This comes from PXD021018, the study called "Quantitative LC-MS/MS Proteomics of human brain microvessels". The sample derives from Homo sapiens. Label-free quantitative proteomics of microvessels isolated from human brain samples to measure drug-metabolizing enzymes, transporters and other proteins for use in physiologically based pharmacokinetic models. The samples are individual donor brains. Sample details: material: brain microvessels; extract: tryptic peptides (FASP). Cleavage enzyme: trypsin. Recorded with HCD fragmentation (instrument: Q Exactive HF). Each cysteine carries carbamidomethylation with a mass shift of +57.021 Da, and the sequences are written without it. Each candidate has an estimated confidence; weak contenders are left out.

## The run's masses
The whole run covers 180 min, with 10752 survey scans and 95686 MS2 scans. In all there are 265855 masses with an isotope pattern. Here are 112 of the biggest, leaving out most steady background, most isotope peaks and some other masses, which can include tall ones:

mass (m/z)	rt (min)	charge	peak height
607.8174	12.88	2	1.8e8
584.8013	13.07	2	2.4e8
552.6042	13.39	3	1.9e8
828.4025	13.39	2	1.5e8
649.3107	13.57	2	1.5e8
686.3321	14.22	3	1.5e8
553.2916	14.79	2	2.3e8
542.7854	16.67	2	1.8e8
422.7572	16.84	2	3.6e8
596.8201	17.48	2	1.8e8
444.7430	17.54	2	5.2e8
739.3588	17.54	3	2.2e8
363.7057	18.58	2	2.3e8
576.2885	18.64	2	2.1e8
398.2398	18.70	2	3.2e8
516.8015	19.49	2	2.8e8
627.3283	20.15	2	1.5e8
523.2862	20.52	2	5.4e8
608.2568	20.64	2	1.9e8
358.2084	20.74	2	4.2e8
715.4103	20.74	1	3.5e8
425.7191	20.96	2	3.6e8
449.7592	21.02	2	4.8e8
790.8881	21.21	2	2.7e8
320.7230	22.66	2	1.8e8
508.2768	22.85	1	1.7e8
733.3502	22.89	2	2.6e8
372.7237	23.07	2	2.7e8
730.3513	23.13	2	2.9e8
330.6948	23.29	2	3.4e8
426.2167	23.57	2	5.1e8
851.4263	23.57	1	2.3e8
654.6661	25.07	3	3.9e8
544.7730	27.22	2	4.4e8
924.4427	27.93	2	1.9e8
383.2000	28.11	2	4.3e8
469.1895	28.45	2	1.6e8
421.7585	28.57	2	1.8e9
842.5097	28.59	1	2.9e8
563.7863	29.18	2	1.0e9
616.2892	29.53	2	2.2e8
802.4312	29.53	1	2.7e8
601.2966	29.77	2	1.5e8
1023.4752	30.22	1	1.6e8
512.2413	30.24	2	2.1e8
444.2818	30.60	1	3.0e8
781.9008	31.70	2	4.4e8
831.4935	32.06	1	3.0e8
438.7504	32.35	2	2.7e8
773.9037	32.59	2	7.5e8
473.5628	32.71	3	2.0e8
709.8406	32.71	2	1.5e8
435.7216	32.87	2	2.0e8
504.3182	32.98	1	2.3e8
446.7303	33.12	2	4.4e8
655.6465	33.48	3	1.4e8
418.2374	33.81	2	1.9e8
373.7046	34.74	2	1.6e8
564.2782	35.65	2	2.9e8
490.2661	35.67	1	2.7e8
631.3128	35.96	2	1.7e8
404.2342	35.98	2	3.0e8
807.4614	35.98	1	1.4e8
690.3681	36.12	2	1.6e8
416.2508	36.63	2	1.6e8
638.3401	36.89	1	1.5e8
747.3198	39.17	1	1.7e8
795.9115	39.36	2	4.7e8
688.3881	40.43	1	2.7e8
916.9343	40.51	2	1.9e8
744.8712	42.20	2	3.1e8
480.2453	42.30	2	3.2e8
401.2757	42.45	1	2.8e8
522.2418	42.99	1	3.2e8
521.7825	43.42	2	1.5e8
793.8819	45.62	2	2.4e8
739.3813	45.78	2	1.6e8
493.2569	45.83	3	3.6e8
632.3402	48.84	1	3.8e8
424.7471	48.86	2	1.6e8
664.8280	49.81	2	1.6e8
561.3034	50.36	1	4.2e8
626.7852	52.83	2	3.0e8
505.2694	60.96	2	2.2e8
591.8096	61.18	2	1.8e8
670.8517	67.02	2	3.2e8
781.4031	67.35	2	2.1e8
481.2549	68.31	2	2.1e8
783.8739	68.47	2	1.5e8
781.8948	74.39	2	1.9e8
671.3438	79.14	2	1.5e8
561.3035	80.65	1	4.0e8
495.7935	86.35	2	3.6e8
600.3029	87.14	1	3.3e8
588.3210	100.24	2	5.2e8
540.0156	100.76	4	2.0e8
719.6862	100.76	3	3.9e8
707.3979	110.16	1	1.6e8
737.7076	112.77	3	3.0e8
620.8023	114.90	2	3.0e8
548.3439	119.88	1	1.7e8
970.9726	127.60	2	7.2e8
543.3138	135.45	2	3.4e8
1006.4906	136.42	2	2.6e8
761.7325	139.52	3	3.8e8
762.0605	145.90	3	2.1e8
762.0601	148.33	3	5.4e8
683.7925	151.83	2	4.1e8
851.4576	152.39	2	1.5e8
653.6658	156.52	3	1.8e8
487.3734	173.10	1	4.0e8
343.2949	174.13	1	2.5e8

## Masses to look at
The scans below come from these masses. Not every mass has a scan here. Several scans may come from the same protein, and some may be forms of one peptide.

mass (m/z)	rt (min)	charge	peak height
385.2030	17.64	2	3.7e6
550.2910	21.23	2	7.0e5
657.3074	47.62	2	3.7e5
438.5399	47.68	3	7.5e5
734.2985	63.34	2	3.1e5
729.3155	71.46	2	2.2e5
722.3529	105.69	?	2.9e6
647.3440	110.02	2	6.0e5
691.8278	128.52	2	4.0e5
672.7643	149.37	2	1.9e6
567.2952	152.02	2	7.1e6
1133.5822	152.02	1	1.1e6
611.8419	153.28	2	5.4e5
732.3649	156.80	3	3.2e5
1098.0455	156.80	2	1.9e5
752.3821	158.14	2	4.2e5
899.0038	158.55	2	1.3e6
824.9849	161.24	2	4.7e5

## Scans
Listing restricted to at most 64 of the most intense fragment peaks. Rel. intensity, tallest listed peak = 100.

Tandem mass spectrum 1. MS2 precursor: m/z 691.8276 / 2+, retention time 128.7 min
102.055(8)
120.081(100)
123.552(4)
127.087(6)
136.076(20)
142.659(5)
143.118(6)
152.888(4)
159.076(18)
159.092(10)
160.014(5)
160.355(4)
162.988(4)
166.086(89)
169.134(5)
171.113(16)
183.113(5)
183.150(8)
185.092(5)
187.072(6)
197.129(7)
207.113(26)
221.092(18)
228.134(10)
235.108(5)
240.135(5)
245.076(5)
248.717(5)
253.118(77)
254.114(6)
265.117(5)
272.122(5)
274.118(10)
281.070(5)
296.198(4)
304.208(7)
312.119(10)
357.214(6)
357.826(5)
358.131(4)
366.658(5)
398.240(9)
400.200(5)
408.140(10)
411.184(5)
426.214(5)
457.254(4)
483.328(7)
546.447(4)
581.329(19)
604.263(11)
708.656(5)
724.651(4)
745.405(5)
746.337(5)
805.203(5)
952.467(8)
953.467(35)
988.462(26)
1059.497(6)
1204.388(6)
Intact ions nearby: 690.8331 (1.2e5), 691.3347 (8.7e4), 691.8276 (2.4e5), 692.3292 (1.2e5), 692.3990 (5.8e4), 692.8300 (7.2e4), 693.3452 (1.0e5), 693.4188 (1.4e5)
Peptide: LPSSPVYEDAASF
ID confidence: high
From: Src substrate cortactin (CTTN, Q14247)
Peak identities: imm(E) = 102.055, imm(F) = 120.081, imm(Y) = 136.076, internal-AS = 159.076, y1 = 166.086, internal-PV-CO = 169.134, a2 = 183.150, internal-PS = 185.092, internal-DA = 187.072, internal-PV = 197.129, y2-H2O = 235.108, internal-ED = 245.076, y2 = 253.118, internal-PSS-H2O = 254.114, internal-PSS = 272.122, internal-YED = 408.140, b6 = 581.329, internal-PVYED = 604.263, b9 = 988.462, b10 = 1059.497

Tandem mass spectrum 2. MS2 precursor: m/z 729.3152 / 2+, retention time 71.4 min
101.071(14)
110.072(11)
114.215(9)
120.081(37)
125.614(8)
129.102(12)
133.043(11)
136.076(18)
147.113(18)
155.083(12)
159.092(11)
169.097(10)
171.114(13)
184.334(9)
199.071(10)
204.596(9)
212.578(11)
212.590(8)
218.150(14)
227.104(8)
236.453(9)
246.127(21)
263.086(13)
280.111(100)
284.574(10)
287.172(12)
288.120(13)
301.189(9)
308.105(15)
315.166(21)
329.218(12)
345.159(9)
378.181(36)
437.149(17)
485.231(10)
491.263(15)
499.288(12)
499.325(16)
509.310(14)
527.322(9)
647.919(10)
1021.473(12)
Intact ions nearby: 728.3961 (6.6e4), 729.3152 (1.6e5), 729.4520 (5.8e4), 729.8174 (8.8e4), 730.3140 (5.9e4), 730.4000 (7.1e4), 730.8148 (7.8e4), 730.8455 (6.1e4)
Peptide: CFECEQLLCAK
ID confidence: very high
From: Protein PML (PML, P29590)
Peak identities: imm(Q) = 101.071, imm(F) = 120.081, y1-H2O = 129.102, a1 = 133.043, y1 = 147.113, y2 = 218.150, a2 = 280.111, b2 = 308.105, internal-LCA = 345.159, y3 = 378.181, b3 = 437.149, y4 = 491.263, y8 = 1021.473

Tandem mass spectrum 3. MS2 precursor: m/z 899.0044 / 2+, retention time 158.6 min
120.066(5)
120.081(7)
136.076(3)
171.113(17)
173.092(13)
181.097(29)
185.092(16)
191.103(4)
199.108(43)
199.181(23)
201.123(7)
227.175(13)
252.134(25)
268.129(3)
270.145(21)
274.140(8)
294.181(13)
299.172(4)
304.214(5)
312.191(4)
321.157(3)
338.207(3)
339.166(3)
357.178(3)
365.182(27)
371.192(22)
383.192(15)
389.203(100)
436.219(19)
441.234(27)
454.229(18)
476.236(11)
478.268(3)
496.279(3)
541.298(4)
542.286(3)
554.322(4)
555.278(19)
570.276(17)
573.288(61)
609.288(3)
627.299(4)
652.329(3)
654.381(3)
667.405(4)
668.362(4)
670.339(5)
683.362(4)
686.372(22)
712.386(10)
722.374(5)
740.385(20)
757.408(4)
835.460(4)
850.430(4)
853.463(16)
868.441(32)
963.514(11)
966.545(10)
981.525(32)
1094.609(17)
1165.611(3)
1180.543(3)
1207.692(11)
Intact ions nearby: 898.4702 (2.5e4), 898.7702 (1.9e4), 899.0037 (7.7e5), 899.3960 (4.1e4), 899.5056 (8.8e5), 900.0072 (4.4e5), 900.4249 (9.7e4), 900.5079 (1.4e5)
Peptide: DISSIGLKTVIGELPPAS
ID confidence: low
From: Cullin-associated NEDD8-dissociated protein 1 (CAND1, Q86VP6), if the peptide is right
Peak identities: a2 = 201.123, y3 = 274.140, y4 = 371.192, b6-H2O = 555.278, b6 = 573.288, y7-H2O = 652.329, b7-H2O = 668.362, y7 = 670.339, b7 = 686.372, y11-NH3 = 1094.609, y12-NH3 = 1207.692

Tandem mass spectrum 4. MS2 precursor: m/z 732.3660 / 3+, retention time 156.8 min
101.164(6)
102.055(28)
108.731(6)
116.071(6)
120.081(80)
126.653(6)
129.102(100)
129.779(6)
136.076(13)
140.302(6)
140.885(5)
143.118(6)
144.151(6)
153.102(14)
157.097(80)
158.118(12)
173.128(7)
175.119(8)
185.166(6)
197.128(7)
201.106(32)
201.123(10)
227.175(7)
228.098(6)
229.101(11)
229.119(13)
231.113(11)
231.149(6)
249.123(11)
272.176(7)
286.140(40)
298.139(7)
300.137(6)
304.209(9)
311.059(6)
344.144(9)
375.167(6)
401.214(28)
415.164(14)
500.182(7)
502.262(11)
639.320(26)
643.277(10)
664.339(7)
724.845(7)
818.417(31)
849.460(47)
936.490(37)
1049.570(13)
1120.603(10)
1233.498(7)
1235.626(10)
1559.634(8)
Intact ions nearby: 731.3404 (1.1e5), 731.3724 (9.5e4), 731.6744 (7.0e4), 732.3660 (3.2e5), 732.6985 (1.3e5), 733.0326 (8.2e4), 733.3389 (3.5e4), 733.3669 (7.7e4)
Peptide: GVEFPMADLDALSPIHTPQ(deam)R
ID confidence: high
From: TOM1-like protein 2 (TOM1L2, Q6ZVM7)
Peak identities: imm(E) = 102.055, imm(F) = 120.081, a2 = 129.102, b2 = 157.097, internal-LS-CO = 173.128, y1 = 175.119, internal-PM-CO = 201.106, internal-LS = 201.123, internal-PM = 229.101, internal-VE = 229.119, b3 = 286.140, internal-PMA = 300.137, internal-DLD = 344.144, y3 = 401.214, internal-PMAD = 415.164, y4 = 502.262, y5 = 639.320, internal-PMADLD = 643.277, y7 = 849.460, y8 = 936.490, y9 = 1049.570, y10 = 1120.603, y11 = 1235.626

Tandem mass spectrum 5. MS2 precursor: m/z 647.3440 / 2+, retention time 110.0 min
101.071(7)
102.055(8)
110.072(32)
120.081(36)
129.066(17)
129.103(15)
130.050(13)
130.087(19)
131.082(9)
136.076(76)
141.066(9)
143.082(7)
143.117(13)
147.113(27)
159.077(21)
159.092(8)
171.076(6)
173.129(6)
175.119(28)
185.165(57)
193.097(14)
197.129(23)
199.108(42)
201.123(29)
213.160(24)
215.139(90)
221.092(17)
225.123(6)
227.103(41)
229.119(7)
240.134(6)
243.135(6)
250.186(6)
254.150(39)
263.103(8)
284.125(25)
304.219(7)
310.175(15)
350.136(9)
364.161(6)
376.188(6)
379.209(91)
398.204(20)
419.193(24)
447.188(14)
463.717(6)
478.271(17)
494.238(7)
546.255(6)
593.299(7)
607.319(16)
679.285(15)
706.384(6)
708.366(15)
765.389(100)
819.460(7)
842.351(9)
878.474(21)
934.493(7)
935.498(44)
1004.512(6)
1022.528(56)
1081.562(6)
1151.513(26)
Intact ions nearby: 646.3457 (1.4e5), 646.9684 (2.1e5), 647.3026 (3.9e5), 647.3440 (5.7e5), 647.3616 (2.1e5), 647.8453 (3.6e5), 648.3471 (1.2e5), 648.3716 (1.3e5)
Peptide: GTLSGIGTLDGFR
ID confidence: very high
From: Fibrinogen alpha chain (FGA, P02671)
Peak identities: imm(F) = 120.081, a2 = 131.082, b2-H2O = 141.066, b2 = 159.077, y1 = 175.119, b3-H2O = 254.150, y3 = 379.209, b5-H2O = 398.204, y4 = 494.238, y5 = 607.319, y6 = 708.366, y7 = 765.389, y8 = 878.474, y9 = 935.498, y10-H2O = 1004.512, y10 = 1022.528

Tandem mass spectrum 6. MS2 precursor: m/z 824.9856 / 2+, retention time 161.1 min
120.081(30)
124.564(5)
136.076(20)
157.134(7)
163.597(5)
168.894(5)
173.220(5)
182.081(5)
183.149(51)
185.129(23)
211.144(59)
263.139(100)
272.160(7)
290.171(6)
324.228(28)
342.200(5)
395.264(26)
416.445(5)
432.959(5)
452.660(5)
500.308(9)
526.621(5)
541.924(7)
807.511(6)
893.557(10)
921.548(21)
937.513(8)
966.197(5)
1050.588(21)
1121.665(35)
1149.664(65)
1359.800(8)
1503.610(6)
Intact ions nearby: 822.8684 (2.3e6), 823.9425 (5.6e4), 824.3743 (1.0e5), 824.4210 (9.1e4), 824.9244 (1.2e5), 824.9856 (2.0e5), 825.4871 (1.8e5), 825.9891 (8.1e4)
Peptide: IDLRPVLGEGVPILAS
ID confidence: high
From: Cullin-associated NEDD8-dissociated protein 1 (CAND1, Q86VP6)
Peak identities: y3-H2O = 272.160, y3 = 290.171, internal-PIL = 324.228, b3 = 342.200, internal-PILA = 395.264, y5 = 500.308, b7 = 807.511, b10 = 1050.588, a11 = 1121.665, b11 = 1149.664, b13 = 1359.800

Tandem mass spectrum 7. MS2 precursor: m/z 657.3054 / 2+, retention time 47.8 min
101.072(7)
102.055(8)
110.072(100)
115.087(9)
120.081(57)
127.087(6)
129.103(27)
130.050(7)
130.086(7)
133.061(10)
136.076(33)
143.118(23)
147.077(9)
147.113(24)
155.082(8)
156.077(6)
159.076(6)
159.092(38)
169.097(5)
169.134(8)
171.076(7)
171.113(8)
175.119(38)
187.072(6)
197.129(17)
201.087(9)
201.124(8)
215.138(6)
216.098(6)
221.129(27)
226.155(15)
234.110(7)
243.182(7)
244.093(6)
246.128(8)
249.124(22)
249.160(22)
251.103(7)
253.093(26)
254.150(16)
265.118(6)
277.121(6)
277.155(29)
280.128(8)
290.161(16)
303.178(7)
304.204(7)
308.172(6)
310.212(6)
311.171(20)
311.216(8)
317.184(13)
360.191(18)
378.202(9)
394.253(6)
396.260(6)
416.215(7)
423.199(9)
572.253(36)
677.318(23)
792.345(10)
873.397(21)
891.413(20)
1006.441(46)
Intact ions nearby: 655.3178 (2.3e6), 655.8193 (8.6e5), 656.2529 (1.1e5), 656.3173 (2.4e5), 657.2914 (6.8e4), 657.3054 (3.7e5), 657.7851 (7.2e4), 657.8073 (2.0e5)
Peptide: GLHDVDQGWMR
ID confidence: very high
From: Chitinase domain-containing protein 1 (CHID1, Q9BWS9)
Peak identities: imm(Q) = 101.072, imm(H) = 110.072, a2 = 143.118, imm(W) = 159.092, b2 = 171.113, y1 = 175.119, b3-H2O = 290.161, b3 = 308.172, b4 = 423.199, y9++ = 572.253, y5 = 677.318, y6 = 792.345, y7-H2O = 873.397, y7 = 891.413, y8 = 1006.441

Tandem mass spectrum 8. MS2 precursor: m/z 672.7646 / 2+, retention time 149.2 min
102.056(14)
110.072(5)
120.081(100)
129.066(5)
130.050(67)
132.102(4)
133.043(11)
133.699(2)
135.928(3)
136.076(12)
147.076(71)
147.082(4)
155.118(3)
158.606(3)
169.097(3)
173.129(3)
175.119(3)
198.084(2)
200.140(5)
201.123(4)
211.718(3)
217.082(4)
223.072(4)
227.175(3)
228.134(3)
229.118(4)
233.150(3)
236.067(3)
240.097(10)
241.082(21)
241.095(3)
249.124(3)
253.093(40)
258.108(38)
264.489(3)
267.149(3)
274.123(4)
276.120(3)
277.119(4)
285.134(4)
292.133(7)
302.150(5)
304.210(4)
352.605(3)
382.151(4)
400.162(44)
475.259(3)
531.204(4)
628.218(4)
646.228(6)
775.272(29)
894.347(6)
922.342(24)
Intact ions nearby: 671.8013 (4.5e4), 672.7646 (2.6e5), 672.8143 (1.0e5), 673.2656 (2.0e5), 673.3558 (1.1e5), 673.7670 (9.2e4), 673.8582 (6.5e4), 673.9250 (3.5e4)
Peptide: DHFMDEFFEQ
ID confidence: very high
From: Syntaxin-1B (STX1B, P61266)
Peak identities: imm(E) = 102.056, imm(H) = 110.072, imm(F) = 120.081, y1-H2O = 129.066, y1-NH3 = 130.050, y1 = 147.076, internal-EF-CO = 249.124, b2 = 253.093, y2-H2O = 258.108, y2 = 276.120, internal-EF = 277.119, internal-HF = 285.134, b3-H2O = 382.151, b3 = 400.162, b4 = 531.204, b5-H2O = 628.218, b5 = 646.228, b6 = 775.272, a7 = 894.347, b7 = 922.342

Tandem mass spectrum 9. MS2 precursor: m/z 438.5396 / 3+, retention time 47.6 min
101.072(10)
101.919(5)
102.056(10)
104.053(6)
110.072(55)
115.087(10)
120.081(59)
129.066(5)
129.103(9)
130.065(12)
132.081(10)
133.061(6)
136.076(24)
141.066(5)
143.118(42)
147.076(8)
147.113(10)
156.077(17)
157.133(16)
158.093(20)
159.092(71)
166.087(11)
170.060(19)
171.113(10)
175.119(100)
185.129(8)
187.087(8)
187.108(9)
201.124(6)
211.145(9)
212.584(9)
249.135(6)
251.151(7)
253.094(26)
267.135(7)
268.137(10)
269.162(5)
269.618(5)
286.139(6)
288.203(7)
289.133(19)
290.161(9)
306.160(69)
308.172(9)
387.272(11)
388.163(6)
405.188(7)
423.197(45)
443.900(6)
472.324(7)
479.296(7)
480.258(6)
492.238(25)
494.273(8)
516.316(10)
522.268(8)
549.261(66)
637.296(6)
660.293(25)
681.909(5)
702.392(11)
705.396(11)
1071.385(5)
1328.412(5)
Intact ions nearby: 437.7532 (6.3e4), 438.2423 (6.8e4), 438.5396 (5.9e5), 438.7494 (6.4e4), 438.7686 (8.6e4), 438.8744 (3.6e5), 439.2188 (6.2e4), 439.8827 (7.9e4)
The same neutral mass as scan 7, in a different charge state and at about the same time. Recurring here: that scan's b2, b3, b4 and y1.
Peptide: GLHDVDQGWMR
ID confidence: very high
From: Chitinase domain-containing protein 1 (CHID1, Q9BWS9)
Peak identities: imm(Q) = 101.072, imm(M) = 104.053, imm(H) = 110.072, a2 = 143.118, y1-NH3 = 158.093, imm(W) = 159.092, b2 = 171.113, y1 = 175.119, internal-LH = 251.151, internal-HD = 253.094, y2-NH3 = 289.133, b3-H2O = 290.161, y2 = 306.160, b3 = 308.172, y6-NH3++ = 388.163, b4-H2O = 405.188, b4 = 423.197, y3 = 492.238, a5 = 494.273, b5 = 522.268, y4 = 549.261, b6 = 637.296, y5-NH3 = 660.293

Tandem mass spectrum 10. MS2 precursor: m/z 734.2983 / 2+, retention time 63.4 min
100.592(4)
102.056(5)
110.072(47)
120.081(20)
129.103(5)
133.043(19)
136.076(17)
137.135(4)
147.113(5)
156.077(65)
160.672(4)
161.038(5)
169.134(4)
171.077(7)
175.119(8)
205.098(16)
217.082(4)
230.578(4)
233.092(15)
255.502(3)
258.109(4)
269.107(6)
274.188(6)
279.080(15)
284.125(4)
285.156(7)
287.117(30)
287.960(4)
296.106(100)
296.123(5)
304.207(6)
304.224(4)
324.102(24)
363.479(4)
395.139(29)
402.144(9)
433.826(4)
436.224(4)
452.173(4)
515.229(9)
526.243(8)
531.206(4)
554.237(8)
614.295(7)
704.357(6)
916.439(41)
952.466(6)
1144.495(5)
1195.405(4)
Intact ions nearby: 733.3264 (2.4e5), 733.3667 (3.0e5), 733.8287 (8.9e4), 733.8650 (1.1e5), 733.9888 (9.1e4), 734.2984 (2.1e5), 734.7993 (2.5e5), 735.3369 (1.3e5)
Peptide: CYASDQEVLDMH
ID confidence: very high
From: Protein PML (PML, P29590)
Peak identities: imm(E) = 102.056, imm(H) = 110.072, a1 = 133.043, imm(Y) = 136.076, y1 = 156.077, internal-QE = 258.109, y2-H2O = 269.107, y2 = 287.117, a2 = 296.106, b2 = 324.102, b3 = 395.139, y3 = 402.144, y4 = 515.229, y5 = 614.295, y10 = 1144.495

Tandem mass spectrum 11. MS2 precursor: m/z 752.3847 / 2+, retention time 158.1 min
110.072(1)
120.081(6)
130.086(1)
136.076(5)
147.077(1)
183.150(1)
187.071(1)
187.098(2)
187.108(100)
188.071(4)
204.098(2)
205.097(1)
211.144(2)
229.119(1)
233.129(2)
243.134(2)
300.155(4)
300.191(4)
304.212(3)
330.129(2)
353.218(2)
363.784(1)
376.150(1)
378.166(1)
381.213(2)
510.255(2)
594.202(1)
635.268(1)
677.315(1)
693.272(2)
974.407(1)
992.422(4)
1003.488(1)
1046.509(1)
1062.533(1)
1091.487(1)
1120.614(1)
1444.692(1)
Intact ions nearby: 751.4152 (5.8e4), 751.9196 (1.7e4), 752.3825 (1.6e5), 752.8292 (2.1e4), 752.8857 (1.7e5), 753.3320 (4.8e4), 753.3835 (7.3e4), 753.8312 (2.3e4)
Peptide: EGLVEGEDYVLLPA
ID confidence: high
From: Ubiquitin carboxyl-terminal hydrolase 11 (USP11, P51784)
Peak identities: imm(Y) = 136.076, internal-LP-CO = 183.150, b2 = 187.071, y2 = 187.108, internal-LP = 211.144, internal-VE = 229.119, b3 = 300.155, y3 = 300.191, internal-DYV = 378.166, b4-H2O = 381.213, b5-H2O = 510.255, b9-H2O = 974.407, b9 = 992.422, b10 = 1091.487

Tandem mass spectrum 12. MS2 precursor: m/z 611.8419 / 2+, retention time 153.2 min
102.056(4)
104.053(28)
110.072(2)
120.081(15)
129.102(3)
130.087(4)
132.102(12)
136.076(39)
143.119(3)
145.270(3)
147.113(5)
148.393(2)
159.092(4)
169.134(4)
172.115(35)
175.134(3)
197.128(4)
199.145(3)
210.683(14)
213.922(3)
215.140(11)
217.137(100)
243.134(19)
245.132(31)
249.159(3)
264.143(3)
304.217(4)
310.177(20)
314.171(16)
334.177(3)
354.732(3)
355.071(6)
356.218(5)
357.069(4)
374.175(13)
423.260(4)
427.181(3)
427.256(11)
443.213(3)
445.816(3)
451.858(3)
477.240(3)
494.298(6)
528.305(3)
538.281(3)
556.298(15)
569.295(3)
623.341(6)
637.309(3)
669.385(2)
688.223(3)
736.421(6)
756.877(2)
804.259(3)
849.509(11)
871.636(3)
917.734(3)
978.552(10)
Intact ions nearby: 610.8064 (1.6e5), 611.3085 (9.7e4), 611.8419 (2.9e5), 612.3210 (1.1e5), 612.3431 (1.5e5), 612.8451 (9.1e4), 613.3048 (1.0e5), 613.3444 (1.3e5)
Peptide: MLEIIEAIYK
ID confidence: very high
From: Visinin-like protein 1 (VSNL1, P62760) (or a close relative)
Peak identities: imm(E) = 102.056, imm(M) = 104.053, y1-H2O = 129.102, y1-NH3 = 130.087, imm(Y) = 136.076, y1 = 147.113, internal-LE-CO = 215.140, a2 = 217.137, internal-LE = 243.134, b2 = 245.132, y2 = 310.177, internal-IEA = 314.171, internal-LEI = 356.218, b3 = 374.175, y3 = 423.260, internal-IIEA = 427.256, y4 = 494.298, y5 = 623.341, y6 = 736.421, y7 = 849.509, y8 = 978.552

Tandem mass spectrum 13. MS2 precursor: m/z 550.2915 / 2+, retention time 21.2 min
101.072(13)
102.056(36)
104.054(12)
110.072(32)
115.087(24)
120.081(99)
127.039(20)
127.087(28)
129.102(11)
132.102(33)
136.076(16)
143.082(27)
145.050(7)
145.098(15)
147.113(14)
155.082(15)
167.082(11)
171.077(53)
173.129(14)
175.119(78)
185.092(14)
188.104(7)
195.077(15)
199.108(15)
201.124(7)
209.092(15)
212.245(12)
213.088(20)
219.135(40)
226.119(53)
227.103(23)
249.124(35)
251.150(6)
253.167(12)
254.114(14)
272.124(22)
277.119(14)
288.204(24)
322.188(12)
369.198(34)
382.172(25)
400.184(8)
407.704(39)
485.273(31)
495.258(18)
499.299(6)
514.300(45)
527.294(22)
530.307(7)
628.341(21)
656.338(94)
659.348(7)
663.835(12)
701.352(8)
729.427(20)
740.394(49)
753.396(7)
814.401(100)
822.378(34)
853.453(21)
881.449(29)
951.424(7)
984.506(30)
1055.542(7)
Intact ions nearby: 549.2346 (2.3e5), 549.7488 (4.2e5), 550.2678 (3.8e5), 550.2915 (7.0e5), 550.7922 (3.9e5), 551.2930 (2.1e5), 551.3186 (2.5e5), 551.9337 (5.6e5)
Peptide: LRQEEPQSL
ID confidence: very high
From: Protein PML (PML, P29590)
Peak identities: imm(Q) = 101.072, imm(E) = 102.056, y1 = 132.102, y2-H2O = 201.124, y2 = 219.135, b2-NH3 = 253.167, a4 = 499.299, b4 = 527.294, a5 = 628.341, b5 = 656.338, b6 = 753.396, a7 = 853.453, b7 = 881.449

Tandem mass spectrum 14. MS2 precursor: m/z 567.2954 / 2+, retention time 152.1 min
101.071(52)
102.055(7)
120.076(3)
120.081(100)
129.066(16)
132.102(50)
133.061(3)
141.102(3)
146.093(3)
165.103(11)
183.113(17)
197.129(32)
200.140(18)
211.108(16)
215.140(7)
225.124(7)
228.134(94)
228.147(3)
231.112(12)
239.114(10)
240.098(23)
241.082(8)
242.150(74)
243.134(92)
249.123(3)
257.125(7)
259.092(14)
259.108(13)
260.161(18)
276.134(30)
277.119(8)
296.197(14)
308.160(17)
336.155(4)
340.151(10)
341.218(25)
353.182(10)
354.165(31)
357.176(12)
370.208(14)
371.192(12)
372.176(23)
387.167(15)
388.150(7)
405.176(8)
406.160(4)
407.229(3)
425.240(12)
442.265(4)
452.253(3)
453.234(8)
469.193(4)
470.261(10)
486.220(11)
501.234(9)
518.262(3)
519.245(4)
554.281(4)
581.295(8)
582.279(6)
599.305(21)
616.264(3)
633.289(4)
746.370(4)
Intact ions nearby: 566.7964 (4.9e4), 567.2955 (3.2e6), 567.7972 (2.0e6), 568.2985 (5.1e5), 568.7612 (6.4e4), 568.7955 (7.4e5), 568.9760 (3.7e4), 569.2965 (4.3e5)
Peptide: LNLEEFQQL
ID confidence: very high
From: Visinin-like protein 1 (VSNL1, P62760) (or a close relative)
Peak identities: imm(Q) = 101.071, imm(E) = 102.055, imm(F) = 120.081, y1 = 132.102, a2 = 200.140, b2-NH3 = 211.108, b2 = 228.134, internal-EE-H2O = 241.082, y2-H2O = 242.150, y2-NH3 = 243.134, internal-EF-CO = 249.123, internal-QQ = 257.125, internal-EE = 259.092, internal-EF-H2O = 259.108, y2 = 260.161, internal-FQ = 276.134, internal-EF = 277.119, b3 = 341.218, internal-LEE-H2O = 354.165, internal-NLE = 357.176, y3-H2O = 370.208, y3-NH3 = 371.192, internal-LEE = 372.176, internal-EFQ-H2O = 387.167, internal-EEF-H2O = 388.150, internal-EFQ = 405.176, internal-EEF = 406.160, a4 = 442.265, b4-H2O = 452.253, b4-NH3 = 453.234, b4 = 470.261, internal-NLEE = 486.220, y4-NH3 = 518.262, internal-LEEF = 519.245, b5-H2O = 581.295, b5-NH3 = 582.279, b5 = 599.305, b6 = 746.370

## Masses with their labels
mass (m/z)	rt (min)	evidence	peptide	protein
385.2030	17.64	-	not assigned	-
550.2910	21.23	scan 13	LRQEEPQSL	PML
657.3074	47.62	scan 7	GLHDVDQGWMR	CHID1
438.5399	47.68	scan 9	GLHDVDQGWMR	CHID1
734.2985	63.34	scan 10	CYASDQEVLDMH	PML
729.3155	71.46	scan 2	CFECEQLLCAK	PML
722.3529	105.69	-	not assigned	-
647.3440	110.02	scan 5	GTLSGIGTLDGFR	FGA
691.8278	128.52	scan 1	LPSSPVYEDAASF	CTTN
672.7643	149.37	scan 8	DHFMDEFFEQ	STX1B
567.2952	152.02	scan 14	LNLEEFQQL	VSNL1 (or a close relative)
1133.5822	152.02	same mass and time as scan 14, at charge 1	LNLEEFQQL	VSNL1 (or a close relative)
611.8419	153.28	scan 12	MLEIIEAIYK	VSNL1 (or a close relative)
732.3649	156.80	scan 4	GVEFPMADLDALSPIHTPQ(deam)R	TOM1L2
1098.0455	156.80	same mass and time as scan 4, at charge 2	GVEFPMADLDALSPIHTPQ(deam)R	TOM1L2
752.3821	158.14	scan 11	EGLVEGEDYVLLPA	USP11
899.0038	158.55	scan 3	DISSIGLKTVIGELPPAS (only a guess)	CAND1, if the peptide is right
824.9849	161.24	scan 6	IDLRPVLGEGVPILAS	CAND1

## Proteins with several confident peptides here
- Scans 2, 10 and 13: 3 peptides of Protein PML (PML, P29590). These scans cover residues 140-150, 338-349 and 359-367 of its 882 residues.
- Scans 12 and 14: 2 peptides of Visinin-like protein 1 (VSNL1, P62760). These scans cover residues 43-51 and 121-130 of its 191 residues. Each could also come from a close relative.